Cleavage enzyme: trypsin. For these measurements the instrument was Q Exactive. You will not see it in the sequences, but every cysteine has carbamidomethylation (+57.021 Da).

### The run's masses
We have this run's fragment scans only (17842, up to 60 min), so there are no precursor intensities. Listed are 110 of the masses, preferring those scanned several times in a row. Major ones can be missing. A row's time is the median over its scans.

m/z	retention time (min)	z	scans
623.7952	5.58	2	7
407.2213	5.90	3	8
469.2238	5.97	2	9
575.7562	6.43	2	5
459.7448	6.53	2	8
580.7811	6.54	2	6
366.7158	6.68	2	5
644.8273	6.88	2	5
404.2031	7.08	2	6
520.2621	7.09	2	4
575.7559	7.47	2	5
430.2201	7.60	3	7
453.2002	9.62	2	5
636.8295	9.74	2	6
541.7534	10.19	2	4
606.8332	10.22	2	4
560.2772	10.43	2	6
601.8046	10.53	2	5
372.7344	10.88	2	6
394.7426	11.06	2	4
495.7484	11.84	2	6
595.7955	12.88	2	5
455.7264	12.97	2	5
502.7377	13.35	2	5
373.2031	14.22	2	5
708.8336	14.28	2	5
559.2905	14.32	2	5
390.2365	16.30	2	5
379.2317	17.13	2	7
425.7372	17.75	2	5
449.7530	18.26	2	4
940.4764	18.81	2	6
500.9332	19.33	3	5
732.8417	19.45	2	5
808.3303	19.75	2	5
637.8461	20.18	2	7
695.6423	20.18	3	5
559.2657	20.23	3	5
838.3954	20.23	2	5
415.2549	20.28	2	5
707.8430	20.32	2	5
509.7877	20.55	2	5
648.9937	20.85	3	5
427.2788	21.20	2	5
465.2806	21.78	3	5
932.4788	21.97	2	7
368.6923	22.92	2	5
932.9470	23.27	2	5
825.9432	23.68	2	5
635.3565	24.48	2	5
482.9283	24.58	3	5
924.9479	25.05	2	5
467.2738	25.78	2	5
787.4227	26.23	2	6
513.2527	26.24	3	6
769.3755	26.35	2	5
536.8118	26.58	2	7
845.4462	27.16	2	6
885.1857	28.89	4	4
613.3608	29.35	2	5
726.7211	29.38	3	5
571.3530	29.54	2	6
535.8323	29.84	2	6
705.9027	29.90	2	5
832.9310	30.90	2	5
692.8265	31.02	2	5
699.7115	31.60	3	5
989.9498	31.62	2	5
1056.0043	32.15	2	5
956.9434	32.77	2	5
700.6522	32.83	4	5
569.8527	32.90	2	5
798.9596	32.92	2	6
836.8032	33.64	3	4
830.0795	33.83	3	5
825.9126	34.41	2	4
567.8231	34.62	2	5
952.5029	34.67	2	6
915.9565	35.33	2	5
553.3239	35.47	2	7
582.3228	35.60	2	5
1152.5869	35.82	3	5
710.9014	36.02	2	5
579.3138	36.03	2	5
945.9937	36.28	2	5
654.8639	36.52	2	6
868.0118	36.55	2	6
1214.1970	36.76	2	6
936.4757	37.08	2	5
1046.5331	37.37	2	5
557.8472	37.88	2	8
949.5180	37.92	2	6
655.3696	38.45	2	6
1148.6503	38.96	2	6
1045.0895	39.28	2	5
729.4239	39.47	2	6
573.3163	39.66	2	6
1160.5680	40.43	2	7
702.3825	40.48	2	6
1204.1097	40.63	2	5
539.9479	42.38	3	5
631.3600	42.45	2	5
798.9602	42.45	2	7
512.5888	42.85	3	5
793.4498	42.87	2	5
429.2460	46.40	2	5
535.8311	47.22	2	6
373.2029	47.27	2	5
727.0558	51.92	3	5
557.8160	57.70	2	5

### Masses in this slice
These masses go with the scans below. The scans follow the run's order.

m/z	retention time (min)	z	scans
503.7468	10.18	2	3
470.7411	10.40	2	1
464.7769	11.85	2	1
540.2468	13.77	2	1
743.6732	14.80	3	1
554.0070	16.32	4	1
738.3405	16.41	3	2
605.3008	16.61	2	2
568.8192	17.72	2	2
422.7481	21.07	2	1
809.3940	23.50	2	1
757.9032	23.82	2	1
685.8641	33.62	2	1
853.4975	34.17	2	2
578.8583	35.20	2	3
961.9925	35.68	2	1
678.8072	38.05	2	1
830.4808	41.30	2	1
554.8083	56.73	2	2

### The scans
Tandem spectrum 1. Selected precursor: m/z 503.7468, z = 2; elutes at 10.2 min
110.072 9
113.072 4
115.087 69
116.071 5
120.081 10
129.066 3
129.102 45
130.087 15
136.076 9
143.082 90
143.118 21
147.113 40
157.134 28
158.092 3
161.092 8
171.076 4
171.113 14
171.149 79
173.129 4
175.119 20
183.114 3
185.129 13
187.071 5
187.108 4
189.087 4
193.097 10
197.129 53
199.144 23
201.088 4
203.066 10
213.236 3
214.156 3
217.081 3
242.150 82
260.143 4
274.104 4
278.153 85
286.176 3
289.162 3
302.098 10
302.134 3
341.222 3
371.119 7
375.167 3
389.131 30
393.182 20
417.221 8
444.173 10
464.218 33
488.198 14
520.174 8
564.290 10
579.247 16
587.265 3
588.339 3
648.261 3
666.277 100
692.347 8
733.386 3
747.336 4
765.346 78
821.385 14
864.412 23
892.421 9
Peak annotations: 147.113 -> y1+, 278.153 -> y2+, 393.182 -> y3+, 464.218 -> y4+, 579.247 -> y5+, 666.277 -> y6+, 765.346 -> y7+, 864.412 -> y8+, 143.082 -> b2+, 242.150 -> b3+, 341.222 -> b4+, 129.102 -> y1-H2O+, 130.087 -> y1-NH3+, 260.143 -> y2-H2O+, 375.167 -> y3-H2O+, 648.261 -> y6-H2O+, 747.336 -> y7-H2O+, 115.087 -> a2+, 214.156 -> a3+, 143.118 -> int. AV-CO, 171.113 -> int. AV, 171.149 -> int. VV-CO, 187.071 -> int. DA, 187.108 -> int. VS, 199.144 -> int. VV, 203.066 -> int. SD, 274.104 -> int. SDA, 286.176 -> int. VVS, 302.098 -> int. DAD, 302.134 -> int. VSD, 389.131 -> int. SDAD
Proposed peptide: AAVVSDADMK
Estimated confidence: 99%

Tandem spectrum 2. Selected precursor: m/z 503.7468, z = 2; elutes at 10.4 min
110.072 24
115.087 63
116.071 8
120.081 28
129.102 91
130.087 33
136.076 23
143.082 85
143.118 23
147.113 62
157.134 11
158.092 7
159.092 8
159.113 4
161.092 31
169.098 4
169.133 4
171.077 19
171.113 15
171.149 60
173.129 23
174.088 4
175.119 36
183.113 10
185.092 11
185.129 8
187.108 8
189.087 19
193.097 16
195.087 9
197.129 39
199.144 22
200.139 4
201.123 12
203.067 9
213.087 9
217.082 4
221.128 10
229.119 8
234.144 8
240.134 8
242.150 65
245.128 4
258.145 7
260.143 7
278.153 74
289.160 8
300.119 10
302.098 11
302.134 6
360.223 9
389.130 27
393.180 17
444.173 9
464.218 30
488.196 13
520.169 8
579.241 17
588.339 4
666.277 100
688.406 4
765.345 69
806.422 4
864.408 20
Same precursor as scan 1 and at about the same time. Shared peaks include scan 1's y1+, y2+, y3+, y4+, y5+, y6+, y7+ and y8+.
Peak annotations: 147.113 -> y1+, 278.153 -> y2+, 393.180 -> y3+, 464.218 -> y4+, 579.241 -> y5+, 666.277 -> y6+, 765.345 -> y7+, 864.408 -> y8+, 143.082 -> b2+, 242.150 -> b3+, 129.102 -> y1-H2O+, 130.087 -> y1-NH3+, 260.143 -> y2-H2O+, 115.087 -> a2+, 143.118 -> int. AV-CO, 159.113 -> int. VS-CO, 169.098 -> int. VS-H2O, 171.113 -> int. AV, 171.149 -> int. VV-CO, 187.108 -> int. VS, 199.144 -> int. VV, 203.067 -> int. SD, 302.098 -> int. DAD, 302.134 -> int. VSD, 389.130 -> int. SDAD
Proposed peptide: AAVVSDADMK
Estimated confidence: 99%

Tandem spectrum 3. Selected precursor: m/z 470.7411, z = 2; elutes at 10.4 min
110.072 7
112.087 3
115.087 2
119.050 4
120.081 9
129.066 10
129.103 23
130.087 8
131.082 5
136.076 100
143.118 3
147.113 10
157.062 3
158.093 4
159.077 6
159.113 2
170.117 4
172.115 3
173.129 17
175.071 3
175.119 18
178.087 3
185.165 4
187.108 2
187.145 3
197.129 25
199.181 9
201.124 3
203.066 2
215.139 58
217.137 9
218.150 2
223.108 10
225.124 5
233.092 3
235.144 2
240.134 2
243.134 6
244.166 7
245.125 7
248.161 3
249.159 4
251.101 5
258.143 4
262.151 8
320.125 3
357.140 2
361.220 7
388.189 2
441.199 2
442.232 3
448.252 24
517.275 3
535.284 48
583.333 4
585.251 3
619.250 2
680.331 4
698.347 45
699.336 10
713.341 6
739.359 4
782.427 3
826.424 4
Peak annotations: 175.119 -> y1+, 262.151 -> y2+, 361.220 -> y3+, 448.252 -> y4+, 535.284 -> y5+, 698.347 -> y6+, 243.134 -> b2+, 158.093 -> y1-NH3+, 245.125 -> y2-NH3+, 517.275 -> y5-H2O+, 680.331 -> y6-H2O+, 225.124 -> b2-H2O+, 388.189 -> b3-H2O+, 215.139 -> a2+, 157.062 -> int. SS-H2O, 159.113 -> int. SV-CO, 175.071 -> int. SS, 187.108 -> int. SV, 223.108 -> int. YS-CO, 233.092 -> int. YS-H2O, 251.101 -> int. YS, 112.087 -> immonium R-NH3, 136.076 -> immonium Y
Proposed peptide: EIYSSVSR
Estimated confidence: 99%

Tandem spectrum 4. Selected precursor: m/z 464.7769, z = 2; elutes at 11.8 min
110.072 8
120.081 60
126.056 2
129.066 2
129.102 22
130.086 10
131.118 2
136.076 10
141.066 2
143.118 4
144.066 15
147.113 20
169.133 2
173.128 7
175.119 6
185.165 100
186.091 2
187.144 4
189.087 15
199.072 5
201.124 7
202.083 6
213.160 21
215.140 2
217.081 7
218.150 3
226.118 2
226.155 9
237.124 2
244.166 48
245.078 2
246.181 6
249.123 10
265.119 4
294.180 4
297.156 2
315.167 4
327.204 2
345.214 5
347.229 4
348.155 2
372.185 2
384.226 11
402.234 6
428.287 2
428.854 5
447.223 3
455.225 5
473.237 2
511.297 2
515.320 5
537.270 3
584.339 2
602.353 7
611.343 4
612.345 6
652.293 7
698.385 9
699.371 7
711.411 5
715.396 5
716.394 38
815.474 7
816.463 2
Peak annotations: 147.113 -> y1+, 244.166 -> y2+, 345.214 -> y3+, 402.234 -> y4+, 515.320 -> y5+, 602.353 -> y6+, 716.394 -> y7+, 213.160 -> b2+, 327.204 -> b3+, 584.339 -> b6+, 129.102 -> y1-H2O+, 130.086 -> y1-NH3+, 226.155 -> y2-H2O+, 384.226 -> y4-H2O+, 698.385 -> y7-H2O+, 699.371 -> y7-NH3+, 185.165 -> a2+, 173.128 -> int. SI-CO, 201.124 -> int. SI, 202.083 -> int. NS, 297.156 -> int. NSI-H2O, 315.167 -> int. NSI, 372.185 -> int. NSIG
Proposed peptide: LVNSIGTPK
Estimated confidence: 99%

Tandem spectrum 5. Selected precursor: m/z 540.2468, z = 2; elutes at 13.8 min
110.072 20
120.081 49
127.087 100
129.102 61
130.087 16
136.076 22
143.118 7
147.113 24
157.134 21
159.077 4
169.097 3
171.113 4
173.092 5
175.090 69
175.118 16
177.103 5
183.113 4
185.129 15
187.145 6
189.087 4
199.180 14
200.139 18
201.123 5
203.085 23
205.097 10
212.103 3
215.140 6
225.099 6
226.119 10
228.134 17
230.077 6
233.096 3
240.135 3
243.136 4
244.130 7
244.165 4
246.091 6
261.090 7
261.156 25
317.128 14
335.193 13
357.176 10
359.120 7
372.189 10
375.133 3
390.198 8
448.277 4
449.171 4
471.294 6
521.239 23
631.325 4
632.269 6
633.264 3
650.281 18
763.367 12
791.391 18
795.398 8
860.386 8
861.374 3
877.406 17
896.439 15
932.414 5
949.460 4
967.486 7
Peak annotations: 147.113 -> y1+, 261.156 -> y2+, 390.198 -> y3+, 521.239 -> y4+, 650.281 -> y5+, 763.367 -> y6+, 877.406 -> y7+, 203.085 -> b2+, 317.128 -> b3+, 129.102 -> y1-H2O+, 130.087 -> y1-NH3+, 244.130 -> y2-NH3+, 372.189 -> y3-H2O+, 632.269 -> y5-H2O+, 860.386 -> y7-NH3+, 175.090 -> a2+, 357.176 -> int. NLE, 375.133 -> int. MEN
Proposed peptide: AMNLEMENK
Estimated confidence: 99%

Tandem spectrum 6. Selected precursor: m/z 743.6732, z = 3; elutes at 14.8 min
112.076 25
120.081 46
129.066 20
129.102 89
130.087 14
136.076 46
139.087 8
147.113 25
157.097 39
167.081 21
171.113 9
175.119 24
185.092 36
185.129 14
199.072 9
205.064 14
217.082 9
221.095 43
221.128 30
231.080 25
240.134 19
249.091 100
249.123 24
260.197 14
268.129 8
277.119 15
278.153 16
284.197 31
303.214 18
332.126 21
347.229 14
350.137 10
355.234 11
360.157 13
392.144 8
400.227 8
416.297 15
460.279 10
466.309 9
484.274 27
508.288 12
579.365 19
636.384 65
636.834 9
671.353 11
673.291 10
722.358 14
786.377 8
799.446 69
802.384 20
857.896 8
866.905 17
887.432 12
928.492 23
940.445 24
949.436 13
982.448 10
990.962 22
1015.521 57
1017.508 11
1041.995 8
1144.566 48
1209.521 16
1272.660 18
Peak annotations: 147.113 -> y1+, 303.214 -> y2+, 416.297 -> y3+, 579.365 -> y4+, 636.384 -> y5+, 799.446 -> y6+, 400.227 -> y6++, 928.492 -> y7+, 1015.521 -> y8+, 1144.566 -> y9+, 1272.660 -> y10+, 636.834 -> y10++, 802.384 -> y13++, 866.905 -> y14++, 940.445 -> y15++, 990.962 -> y16++, 249.091 -> b2+, 350.137 -> b3+, 129.102 -> y1-H2O+, 130.087 -> y1-NH3+, 857.896 -> y14-H2O++, 982.448 -> y16-NH3++, 185.092 -> b2-CH4SO+, 231.080 -> b2-H2O+, 332.126 -> b3-H2O+, 221.095 -> a2+, 199.072 -> int. SE-H2O, 217.082 -> int. SE, 221.128 -> int. TF-CO, 249.123 -> int. TF, 277.119 -> int. FE, 392.144 -> int. FED, 120.081 -> immonium F, 136.076 -> immonium Y
Proposed peptide: M(+15.99)TTFEDSEKESEYGYIRK
Estimated confidence: 99%
Probable co-eluting peptide: TREGNDLYMEMK (2+), giving 278.153 -> y2+, 673.291 -> b6+, 786.377 -> b7+, 949.436 -> b8+, 1209.521 -> b10+

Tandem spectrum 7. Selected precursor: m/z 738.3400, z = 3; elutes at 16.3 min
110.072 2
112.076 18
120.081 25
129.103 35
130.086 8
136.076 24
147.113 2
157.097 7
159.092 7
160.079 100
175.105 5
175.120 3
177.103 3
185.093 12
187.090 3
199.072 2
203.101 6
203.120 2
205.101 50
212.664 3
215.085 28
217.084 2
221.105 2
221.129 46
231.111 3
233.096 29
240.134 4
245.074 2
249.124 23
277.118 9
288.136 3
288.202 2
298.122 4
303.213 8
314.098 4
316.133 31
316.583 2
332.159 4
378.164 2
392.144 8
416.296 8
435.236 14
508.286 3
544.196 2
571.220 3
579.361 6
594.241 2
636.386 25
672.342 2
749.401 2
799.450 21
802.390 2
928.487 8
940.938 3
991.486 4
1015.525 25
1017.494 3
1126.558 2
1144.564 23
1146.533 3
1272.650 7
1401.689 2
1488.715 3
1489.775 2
Against scan 6, the neutral mass is about 16.00 Da lighter. The peaks in common include scan 6's y4+, y5+, y6+, y7+, y8+, y9+, y10+ and y13++. Shifted by that mass: scan 6's b2+ to 233.096.
Peak annotations: 147.113 -> y1+, 303.213 -> y2+, 416.296 -> y3+, 579.361 -> y4+, 636.386 -> y5+, 799.450 -> y6+, 928.487 -> y7+, 1015.525 -> y8+, 1144.564 -> y9+, 1272.650 -> y10+, 1401.689 -> y11+, 1488.715 -> y12+, 802.390 -> y13++, 233.096 -> b2+, 129.103 -> y1-H2O+, 130.086 -> y1-NH3+, 1126.558 -> y9-H2O+, 215.085 -> b2-H2O+, 316.133 -> b3-H2O+, 205.101 -> a2+, 185.093 -> int. TT-H2O, 199.072 -> int. SE-H2O, 203.101 -> int. TT, 217.084 -> int. SE, 221.129 -> int. TF-CO, 231.111 -> int. TF-H2O, 249.124 -> int. TF, 277.118 -> int. FE, 378.164 -> int. TFE, 392.144 -> int. FED, 120.081 -> immonium F, 136.076 -> immonium Y
Proposed peptide: MTTFEDSEKESEYGYIRK
Estimated confidence: 99%

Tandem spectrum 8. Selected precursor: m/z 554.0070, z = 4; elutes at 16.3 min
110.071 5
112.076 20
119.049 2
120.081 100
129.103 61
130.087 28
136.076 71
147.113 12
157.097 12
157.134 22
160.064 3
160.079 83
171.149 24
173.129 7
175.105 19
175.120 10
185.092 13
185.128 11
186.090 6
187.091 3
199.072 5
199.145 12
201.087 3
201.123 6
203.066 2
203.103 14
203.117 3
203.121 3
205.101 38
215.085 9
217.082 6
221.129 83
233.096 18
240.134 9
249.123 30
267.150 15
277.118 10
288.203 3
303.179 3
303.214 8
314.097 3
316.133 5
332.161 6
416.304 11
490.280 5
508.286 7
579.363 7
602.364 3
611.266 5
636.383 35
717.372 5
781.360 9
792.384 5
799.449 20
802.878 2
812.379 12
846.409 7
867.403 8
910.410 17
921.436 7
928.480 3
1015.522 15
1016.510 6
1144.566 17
The same neutral mass as scan 7, in a different charge state and at about the same time. Shared peaks include that scan's y2+, y3+, y4+, y5+, y6+, y7+, y8+ and y9+.
Peak annotations: 147.113 -> y1+, 303.214 -> y2+, 416.304 -> y3+, 579.363 -> y4+, 636.383 -> y5+, 799.449 -> y6+, 267.150 -> y6+++, 928.480 -> y7+, 1015.522 -> y8+, 1144.566 -> y9+, 233.096 -> b2+, 129.103 -> y1-H2O+, 130.087 -> y1-NH3+, 215.085 -> b2-H2O+, 316.133 -> b3-H2O+, 205.101 -> a2+, 185.092 -> int. TT-H2O, 199.072 -> int. SE-H2O, 203.066 -> int. DS, 203.103 -> int. TT, 217.082 -> int. SE, 221.129 -> int. TF-CO, 249.123 -> int. TF, 277.118 -> int. FE, 490.280 -> int. GYIR, 120.081 -> immonium F, 136.076 -> immonium Y
Proposed peptide: MTTFEDSEKESEYGYIRK
Estimated confidence: 99%

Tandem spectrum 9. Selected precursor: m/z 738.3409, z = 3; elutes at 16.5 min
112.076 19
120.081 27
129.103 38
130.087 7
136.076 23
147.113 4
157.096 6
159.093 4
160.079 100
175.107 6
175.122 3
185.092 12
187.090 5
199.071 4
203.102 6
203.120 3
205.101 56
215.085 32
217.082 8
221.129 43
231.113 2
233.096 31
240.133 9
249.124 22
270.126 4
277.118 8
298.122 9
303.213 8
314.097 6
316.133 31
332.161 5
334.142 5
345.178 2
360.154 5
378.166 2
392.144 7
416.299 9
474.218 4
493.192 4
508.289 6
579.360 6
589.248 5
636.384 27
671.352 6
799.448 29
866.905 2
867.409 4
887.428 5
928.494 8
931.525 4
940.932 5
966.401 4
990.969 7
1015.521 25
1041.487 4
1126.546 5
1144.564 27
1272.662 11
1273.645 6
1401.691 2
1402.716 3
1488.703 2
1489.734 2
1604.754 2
Same neutral mass as scan 8, in a different charge state and at about the same time. The peaks in common include scan 8's y2+, y3+, y4+, y5+, y6+, y7+, y8+ and y9+.
Peak annotations: 147.113 -> y1+, 303.213 -> y2+, 416.299 -> y3+, 579.360 -> y4+, 636.384 -> y5+, 799.448 -> y6+, 928.494 -> y7+, 1015.521 -> y8+, 1144.564 -> y9+, 1272.662 -> y10+, 1401.691 -> y11+, 866.905 -> y14++, 990.969 -> y16++, 1041.487 -> y17++, 233.096 -> b2+, 334.142 -> b3+, 129.103 -> y1-H2O+, 130.087 -> y1-NH3+, 1126.546 -> y9-H2O+, 215.085 -> b2-H2O+, 316.133 -> b3-H2O+, 205.101 -> a2+, 175.107 -> int. TT-CO, 185.092 -> int. TT-H2O, 199.071 -> int. SE-H2O, 203.102 -> int. TT, 217.082 -> int. SE, 221.129 -> int. TF-CO, 231.113 -> int. TF-H2O, 249.124 -> int. TF, 277.118 -> int. FE, 345.178 -> int. SEK, 360.154 -> int. TFE-H2O, 378.166 -> int. TFE, 392.144 -> int. FED, 474.218 -> int. SEKE, 493.192 -> int. TFED, 120.081 -> immonium F, 136.076 -> immonium Y, 867.409 -> y14++ isotope
Proposed peptide: MTTFEDSEKESEYGYIRK
Estimated confidence: 99%

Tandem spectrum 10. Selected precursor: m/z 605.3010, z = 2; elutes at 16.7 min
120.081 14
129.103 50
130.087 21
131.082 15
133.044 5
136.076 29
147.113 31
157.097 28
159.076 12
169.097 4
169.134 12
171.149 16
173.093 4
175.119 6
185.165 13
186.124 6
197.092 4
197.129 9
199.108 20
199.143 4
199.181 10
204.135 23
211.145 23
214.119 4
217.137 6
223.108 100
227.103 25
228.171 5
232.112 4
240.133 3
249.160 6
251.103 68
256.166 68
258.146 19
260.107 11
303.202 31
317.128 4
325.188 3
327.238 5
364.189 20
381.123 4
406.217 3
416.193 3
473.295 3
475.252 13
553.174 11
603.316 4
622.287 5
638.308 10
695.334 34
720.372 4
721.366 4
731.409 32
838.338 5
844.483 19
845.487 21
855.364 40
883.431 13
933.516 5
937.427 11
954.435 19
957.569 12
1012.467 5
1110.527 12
Peak annotations: 147.113 -> y1+, 204.135 -> y2+, 303.202 -> y3+, 475.252 -> y5+, 638.308 -> y6+, 695.334 -> y7+, 855.364 -> y8+, 954.435 -> y9+, 1110.527 -> y11+, 157.097 -> b2+, 256.166 -> b3+, 130.087 -> y1-NH3+, 186.124 -> y2-H2O+, 838.338 -> y8-NH3+, 129.103 -> a2+, 228.171 -> a3+, 171.149 -> int. VV-CO, 199.143 -> int. VV, 232.112 -> int. VC-CO, 260.107 -> int. VC, 317.128 -> int. VCG, 381.123 -> int. CGY, 416.193 -> int. GVVC, 133.044 -> immonium C(cam), 136.076 -> immonium Y
Proposed peptide: VGVVCGYGDVGK
Estimated confidence: 99%

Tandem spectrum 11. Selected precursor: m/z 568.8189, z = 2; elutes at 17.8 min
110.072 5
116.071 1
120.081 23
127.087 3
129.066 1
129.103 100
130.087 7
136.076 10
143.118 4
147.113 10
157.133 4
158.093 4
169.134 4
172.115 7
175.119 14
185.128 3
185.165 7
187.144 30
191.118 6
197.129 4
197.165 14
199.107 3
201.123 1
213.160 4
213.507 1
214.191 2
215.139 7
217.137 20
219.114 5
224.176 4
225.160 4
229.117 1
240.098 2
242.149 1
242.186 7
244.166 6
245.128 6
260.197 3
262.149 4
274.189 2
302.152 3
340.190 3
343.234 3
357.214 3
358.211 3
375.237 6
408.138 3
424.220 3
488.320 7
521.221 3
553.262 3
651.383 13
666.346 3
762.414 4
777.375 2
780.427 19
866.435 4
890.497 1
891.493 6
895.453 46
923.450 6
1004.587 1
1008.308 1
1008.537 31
Peak annotations: 175.119 -> y1+, 262.149 -> y2+, 375.237 -> y3+, 488.320 -> y4+, 651.383 -> y5+, 780.427 -> y6+, 895.453 -> y7+, 1008.537 -> y8+, 242.186 -> b2+, 357.214 -> b3+, 158.093 -> y1-NH3+, 245.128 -> y2-NH3+, 358.211 -> y3-NH3+, 224.176 -> b2-H2O+, 225.160 -> b2-NH3+, 340.190 -> b3-NH3+, 214.191 -> a2+, 408.138 -> int. DEY, 136.076 -> immonium Y
Proposed peptide: KLDEYLLSR
Estimated confidence: 99%

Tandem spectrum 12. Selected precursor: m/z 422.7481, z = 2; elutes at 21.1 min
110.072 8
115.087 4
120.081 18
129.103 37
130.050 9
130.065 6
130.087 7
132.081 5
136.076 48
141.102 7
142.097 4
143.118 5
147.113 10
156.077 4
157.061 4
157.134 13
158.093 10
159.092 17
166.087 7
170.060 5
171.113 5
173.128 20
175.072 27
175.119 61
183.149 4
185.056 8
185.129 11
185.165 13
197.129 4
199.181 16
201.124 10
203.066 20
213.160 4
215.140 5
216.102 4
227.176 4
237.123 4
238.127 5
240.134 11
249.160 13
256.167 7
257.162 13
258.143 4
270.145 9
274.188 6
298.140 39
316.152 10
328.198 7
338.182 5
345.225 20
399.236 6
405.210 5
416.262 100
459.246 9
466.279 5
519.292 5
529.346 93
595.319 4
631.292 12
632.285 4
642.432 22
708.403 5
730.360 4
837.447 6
Peak annotations: 175.119 -> y1+, 274.188 -> y2+, 345.225 -> y3+, 416.262 -> y4+, 529.346 -> y5+, 642.432 -> y6+, 203.066 -> b2+, 316.152 -> b3+, 158.093 -> y1-NH3+, 257.162 -> y2-NH3+, 328.198 -> y3-NH3+, 399.236 -> y4-NH3+, 185.056 -> b2-H2O+, 298.140 -> b3-H2O+, 175.072 -> a2+, 143.118 -> int. AV-CO, 157.134 -> int. LA-CO, 171.113 -> int. AV, 173.128 -> int. SL-CO, 185.129 -> int. LA, 199.181 -> int. LL-CO, 201.124 -> int. SL, 227.176 -> int. LL, 256.167 -> int. LAA
Proposed peptide: DSLLAAVR
Estimated confidence: 99%

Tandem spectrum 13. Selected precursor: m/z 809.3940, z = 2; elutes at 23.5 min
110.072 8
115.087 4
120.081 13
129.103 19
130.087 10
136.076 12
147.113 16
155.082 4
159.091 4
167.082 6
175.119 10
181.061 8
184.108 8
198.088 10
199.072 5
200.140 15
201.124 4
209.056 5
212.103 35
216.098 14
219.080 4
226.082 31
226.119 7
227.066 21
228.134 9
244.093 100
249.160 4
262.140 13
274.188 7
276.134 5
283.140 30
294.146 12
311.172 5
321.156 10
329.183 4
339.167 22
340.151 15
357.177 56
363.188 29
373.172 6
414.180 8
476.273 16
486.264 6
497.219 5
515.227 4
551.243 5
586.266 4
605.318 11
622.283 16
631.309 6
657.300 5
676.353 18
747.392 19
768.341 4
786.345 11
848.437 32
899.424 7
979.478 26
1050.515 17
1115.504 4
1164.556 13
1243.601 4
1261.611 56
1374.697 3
Peak annotations: 147.113 -> y1+, 262.140 -> y2+, 363.188 -> y3+, 476.273 -> y4+, 605.318 -> y5+, 676.353 -> y6+, 747.392 -> y7+, 848.437 -> y8+, 979.478 -> y9+, 1050.515 -> y10+, 1164.556 -> y11+, 1261.611 -> y12+, 631.309 -> y12++, 1374.697 -> y13+, 244.093 -> b2+, 357.177 -> b3+, 129.103 -> y1-H2O+, 130.087 -> y1-NH3+, 1243.601 -> y12-H2O+, 226.082 -> b2-H2O+, 227.066 -> b2-NH3+, 339.167 -> b3-H2O+, 340.151 -> b3-NH3+, 551.243 -> b5-NH3+, 622.283 -> b6-NH3+, 216.098 -> a2+, 329.183 -> a3+, 184.108 -> int. PN-CO, 212.103 -> int. PN, 283.140 -> int. PNA, 373.172 -> int. TAAE, 414.180 -> int. PNAM, 515.227 -> int. PNAMT, 586.266 -> int. PNAMTA
Proposed peptide: QDLPNAMTAAEITDK
Estimated confidence: 99%

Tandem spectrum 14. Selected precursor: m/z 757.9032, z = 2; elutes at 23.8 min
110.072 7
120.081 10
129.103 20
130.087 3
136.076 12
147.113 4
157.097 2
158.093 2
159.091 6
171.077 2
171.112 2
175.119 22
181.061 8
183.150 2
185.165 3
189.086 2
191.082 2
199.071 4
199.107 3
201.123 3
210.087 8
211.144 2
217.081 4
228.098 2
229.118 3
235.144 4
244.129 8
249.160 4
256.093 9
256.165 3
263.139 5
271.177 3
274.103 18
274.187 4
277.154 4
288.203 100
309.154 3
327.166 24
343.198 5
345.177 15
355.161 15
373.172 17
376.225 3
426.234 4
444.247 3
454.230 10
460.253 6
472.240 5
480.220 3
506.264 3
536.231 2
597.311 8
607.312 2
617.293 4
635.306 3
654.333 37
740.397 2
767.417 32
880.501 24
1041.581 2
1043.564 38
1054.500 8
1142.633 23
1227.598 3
Peak annotations: 175.119 -> y1+, 288.203 -> y2+, 460.253 -> y4+, 597.311 -> y5+, 654.333 -> y6+, 767.417 -> y7+, 880.501 -> y8+, 1043.564 -> y9+, 1142.633 -> y10+, 217.081 -> b2+, 274.103 -> b3+, 373.172 -> b4+, 472.240 -> b5+, 635.306 -> b6+, 1227.598 -> b12+, 158.093 -> y1-NH3+, 271.177 -> y2-NH3+, 199.071 -> b2-H2O+, 256.093 -> b3-H2O+, 355.161 -> b4-H2O+, 454.230 -> b5-H2O+, 617.293 -> b6-H2O+, 189.086 -> a2+, 345.177 -> a4+, 444.247 -> a5+, 607.312 -> a6+, 129.103 -> int. GV-CO, 157.097 -> int. GV, 171.112 -> int. LG, 201.123 -> int. DI-CO, 229.118 -> int. DI, 235.144 -> int. VY-CO, 244.129 -> int. SGV, 249.160 -> int. YL-CO, 256.165 -> int. GVV, 263.139 -> int. VY, 277.154 -> int. YL, 343.198 -> int. SGVV, 376.225 -> int. VYL, 110.072 -> immonium H, 136.076 -> immonium Y
Proposed peptide: ESGVVYLLGHGDIR
Estimated confidence: 99%

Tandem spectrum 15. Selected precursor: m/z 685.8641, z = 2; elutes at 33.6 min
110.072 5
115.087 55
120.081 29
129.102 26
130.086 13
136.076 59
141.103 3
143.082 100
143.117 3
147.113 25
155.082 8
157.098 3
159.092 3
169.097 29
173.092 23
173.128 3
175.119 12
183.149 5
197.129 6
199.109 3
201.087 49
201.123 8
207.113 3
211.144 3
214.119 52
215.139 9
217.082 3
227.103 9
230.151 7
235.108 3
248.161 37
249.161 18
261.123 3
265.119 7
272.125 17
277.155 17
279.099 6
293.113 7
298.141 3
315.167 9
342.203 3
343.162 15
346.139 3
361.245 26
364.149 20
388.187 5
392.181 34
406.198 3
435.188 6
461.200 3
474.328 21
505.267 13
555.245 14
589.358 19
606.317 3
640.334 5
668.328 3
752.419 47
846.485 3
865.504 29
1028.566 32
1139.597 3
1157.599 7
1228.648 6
Peak annotations: 147.113 -> y1+, 248.161 -> y2+, 361.245 -> y3+, 474.328 -> y4+, 589.358 -> y5+, 752.419 -> y6+, 865.504 -> y7+, 1028.566 -> y8+, 1157.599 -> y9+, 1228.648 -> y10+, 143.082 -> b2+, 214.119 -> b3+, 343.162 -> b4+, 129.102 -> y1-H2O+, 130.086 -> y1-NH3+, 230.151 -> y2-H2O+, 1139.597 -> y9-H2O+, 606.317 -> y10-NH3++, 115.087 -> a2+, 315.167 -> a4+, 173.092 -> int. AE-CO, 197.129 -> int. LT-H2O, 201.087 -> int. AE, 215.139 -> int. LT, 249.161 -> int. YL-CO, 265.119 -> int. EY-CO, 272.125 -> int. AAE, 277.155 -> int. YL, 279.099 -> int. YD, 293.113 -> int. EY, 342.203 -> int. DIL, 346.139 -> int. AEY-H2O, 364.149 -> int. AEY, 388.187 -> int. EYL-H2O, 392.181 -> int. LYD, 406.198 -> int. EYL, 435.188 -> int. AAEY, 505.267 -> int. LYDI, 555.245 -> int. YLYD, 136.076 -> immonium Y
Proposed peptide: AAAEYLYDILTK
Estimated confidence: 99%

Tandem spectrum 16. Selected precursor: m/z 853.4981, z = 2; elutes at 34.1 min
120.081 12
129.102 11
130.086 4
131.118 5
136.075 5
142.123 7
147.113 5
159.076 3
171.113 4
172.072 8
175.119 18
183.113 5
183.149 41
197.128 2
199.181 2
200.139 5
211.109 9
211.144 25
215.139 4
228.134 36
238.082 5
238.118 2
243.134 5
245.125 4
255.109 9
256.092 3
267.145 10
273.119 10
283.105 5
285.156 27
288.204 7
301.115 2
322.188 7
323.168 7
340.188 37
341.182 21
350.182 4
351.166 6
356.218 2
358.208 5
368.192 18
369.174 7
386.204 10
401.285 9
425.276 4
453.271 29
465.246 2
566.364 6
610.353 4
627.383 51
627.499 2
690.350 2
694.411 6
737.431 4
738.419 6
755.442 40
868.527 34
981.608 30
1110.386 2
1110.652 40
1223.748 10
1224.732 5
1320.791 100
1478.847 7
Peak annotations: -
Proposed peptide: unknown

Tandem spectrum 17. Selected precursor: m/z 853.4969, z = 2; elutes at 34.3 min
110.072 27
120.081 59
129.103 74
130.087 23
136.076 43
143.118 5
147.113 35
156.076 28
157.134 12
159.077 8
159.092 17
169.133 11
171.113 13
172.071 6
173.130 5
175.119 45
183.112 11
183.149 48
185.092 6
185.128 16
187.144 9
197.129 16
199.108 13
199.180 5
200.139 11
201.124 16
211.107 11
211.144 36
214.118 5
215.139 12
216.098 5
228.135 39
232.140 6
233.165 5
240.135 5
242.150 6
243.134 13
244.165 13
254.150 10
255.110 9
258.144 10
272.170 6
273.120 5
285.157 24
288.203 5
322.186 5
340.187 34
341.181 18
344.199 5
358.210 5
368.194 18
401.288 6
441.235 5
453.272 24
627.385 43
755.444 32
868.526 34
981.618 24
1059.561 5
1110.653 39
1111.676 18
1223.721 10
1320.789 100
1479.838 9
Peak annotations: -
Proposed peptide: unassigned

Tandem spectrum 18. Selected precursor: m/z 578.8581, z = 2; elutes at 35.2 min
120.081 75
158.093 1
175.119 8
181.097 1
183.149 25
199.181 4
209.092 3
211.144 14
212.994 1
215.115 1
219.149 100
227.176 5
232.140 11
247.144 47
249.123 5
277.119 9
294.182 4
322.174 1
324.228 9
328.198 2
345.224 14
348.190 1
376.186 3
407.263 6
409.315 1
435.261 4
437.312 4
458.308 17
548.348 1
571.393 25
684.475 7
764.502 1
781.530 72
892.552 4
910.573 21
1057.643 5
Peak annotations: 175.119 -> y1+, 232.140 -> y2+, 345.224 -> y3+, 458.308 -> y4+, 571.393 -> y5+, 684.475 -> y6+, 781.530 -> y7+, 910.573 -> y8+, 1057.643 -> y9+, 247.144 -> b2+, 376.186 -> b3+, 158.093 -> y1-NH3+, 215.115 -> y2-NH3+, 328.198 -> y3-NH3+, 764.502 -> y7-NH3+, 219.149 -> a2+, 348.190 -> a3+, 183.149 -> int. PI-CO, 199.181 -> int. IL-CO, 211.144 -> int. PI, 227.176 -> int. IL, 249.123 -> int. FE-CO, 277.119 -> int. FE, 324.228 -> int. PIL, 437.312 -> int. PILL, 120.081 -> immonium F
Proposed peptide: VFEPILLLGR
Estimated confidence: 99%

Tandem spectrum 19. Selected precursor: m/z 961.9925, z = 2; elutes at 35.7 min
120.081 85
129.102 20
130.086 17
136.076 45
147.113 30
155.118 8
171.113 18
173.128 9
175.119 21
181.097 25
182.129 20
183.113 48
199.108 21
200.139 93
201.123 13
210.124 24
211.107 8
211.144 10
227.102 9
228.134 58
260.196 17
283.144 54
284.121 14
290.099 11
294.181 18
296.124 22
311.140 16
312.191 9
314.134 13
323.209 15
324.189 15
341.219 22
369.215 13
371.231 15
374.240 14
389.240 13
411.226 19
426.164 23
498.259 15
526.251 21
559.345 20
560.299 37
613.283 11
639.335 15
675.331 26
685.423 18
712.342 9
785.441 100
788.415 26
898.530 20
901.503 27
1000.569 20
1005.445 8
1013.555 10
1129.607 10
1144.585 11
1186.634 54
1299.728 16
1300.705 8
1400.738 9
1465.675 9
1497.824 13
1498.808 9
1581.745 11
Peak annotations: 147.113 -> y1+, 260.196 -> y2+, 374.240 -> y3+, 560.299 -> y5+, 675.331 -> y6+, 788.415 -> y7+, 901.503 -> y8+, 1000.569 -> y9+, 1129.607 -> y10+, 1186.634 -> y11+, 1299.728 -> y12+, 1400.738 -> y13+, 1497.824 -> y14+, 311.140 -> b2+, 426.164 -> b3+, 129.102 -> y1-H2O+, 130.086 -> y1-NH3+, 283.144 -> a2+, 294.181 -> int. PTL-H2O, 296.124 -> int. DPT-H2O, 312.191 -> int. PTL, 314.134 -> int. DPT, 369.215 -> int. PTLG, 498.259 -> int. PTLGE, 120.081 -> immonium F, 136.076 -> immonium Y
Proposed peptide: FYDPTLGEVLLDGENIK
Estimated confidence: 99%

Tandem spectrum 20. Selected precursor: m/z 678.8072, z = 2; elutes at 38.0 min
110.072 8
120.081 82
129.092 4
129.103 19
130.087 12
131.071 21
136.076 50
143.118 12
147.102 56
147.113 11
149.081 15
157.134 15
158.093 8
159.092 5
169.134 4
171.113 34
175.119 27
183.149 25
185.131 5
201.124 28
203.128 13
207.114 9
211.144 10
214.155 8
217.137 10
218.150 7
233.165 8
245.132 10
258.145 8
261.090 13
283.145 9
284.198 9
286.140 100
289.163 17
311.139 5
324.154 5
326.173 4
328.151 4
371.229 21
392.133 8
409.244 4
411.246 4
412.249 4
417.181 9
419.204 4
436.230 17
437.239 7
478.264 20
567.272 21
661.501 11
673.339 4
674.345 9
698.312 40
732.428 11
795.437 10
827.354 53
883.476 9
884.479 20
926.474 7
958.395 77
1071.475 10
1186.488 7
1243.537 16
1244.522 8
Peak annotations: 175.119 -> y1+, 289.163 -> y3+, 436.230 -> y4+, 567.272 -> y5+, 698.312 -> y6+, 827.354 -> y7+, 958.395 -> y8+, 1071.475 -> y9+, 1243.537 -> y11+, 171.113 -> b2+, 286.140 -> b3+, 158.093 -> y1-NH3+, 419.204 -> y4-NH3+, 143.118 -> a2+, 258.145 -> a3+, 217.137 -> int. IM-CO, 245.132 -> int. IM, 261.090 -> int. ME, 392.133 -> int. MEM, 417.181 -> int. GDIM, 120.081 -> immonium F
Proposed peptide: LGDIMEMMFGGR
Estimated confidence: 99%

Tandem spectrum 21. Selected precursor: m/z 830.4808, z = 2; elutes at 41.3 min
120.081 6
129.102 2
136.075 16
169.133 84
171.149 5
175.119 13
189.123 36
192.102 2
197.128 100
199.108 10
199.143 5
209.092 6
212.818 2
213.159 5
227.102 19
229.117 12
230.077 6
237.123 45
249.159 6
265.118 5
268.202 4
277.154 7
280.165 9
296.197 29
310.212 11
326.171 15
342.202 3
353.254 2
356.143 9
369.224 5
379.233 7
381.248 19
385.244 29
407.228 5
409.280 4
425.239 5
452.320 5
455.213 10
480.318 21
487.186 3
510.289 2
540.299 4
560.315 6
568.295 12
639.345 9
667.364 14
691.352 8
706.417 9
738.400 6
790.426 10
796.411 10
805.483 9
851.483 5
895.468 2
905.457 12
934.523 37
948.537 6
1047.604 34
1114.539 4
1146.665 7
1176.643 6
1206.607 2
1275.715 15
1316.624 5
Peak annotations: 189.123 -> y2+, 385.244 -> y4+, 197.128 -> b2+, 296.197 -> b3+, 409.280 -> b4+, 480.318 -> b5+, 706.417 -> b7+, 805.483 -> b8+, 934.523 -> b9+, 1047.604 -> b10+, 1275.715 -> b12+, 169.133 -> a2+, 268.202 -> a3+, 452.320 -> a5+, 199.108 -> int. PE-CO, 209.092 -> int. PE-H2O, 213.159 -> int. VI, 227.102 -> int. PE, 229.117 -> int. EV, 310.212 -> int. PVI, 326.171 -> int. PEV, 342.202 -> int. VEL, 381.248 -> int. PVIA, 425.239 -> int. IDPV, 455.213 -> int. PEVE, 568.295 -> int. PEVEL
Proposed peptide: VPVIAPEVELIDPVAV
Estimated confidence: 99%

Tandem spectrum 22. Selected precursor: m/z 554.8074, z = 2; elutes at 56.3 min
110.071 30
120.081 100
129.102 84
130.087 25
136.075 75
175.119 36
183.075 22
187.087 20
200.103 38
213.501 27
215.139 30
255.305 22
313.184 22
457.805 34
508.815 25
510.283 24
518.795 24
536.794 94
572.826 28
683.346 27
Peak annotations: -
Proposed peptide: no reliable match

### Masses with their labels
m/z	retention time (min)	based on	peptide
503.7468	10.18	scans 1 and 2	AAVVSDADMK
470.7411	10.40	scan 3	EIYSSVSR
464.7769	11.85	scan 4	LVNSIGTPK
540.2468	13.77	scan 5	AMNLEMENK
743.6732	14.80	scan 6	M(+15.99)TTFEDSEKESEYGYIRK
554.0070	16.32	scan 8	MTTFEDSEKESEYGYIRK
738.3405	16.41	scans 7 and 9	MTTFEDSEKESEYGYIRK
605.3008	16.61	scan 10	VGVVCGYGDVGK
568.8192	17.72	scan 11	KLDEYLLSR
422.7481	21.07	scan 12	DSLLAAVR
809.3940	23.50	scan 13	QDLPNAMTAAEITDK
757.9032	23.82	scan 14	ESGVVYLLGHGDIR
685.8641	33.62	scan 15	AAAEYLYDILTK
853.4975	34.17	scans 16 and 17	unlabelled
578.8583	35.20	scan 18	VFEPILLLGR
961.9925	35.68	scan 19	FYDPTLGEVLLDGENIK
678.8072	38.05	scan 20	LGDIMEMMFGGR
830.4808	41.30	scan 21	VPVIAPEVELIDPVAV
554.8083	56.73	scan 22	unlabelled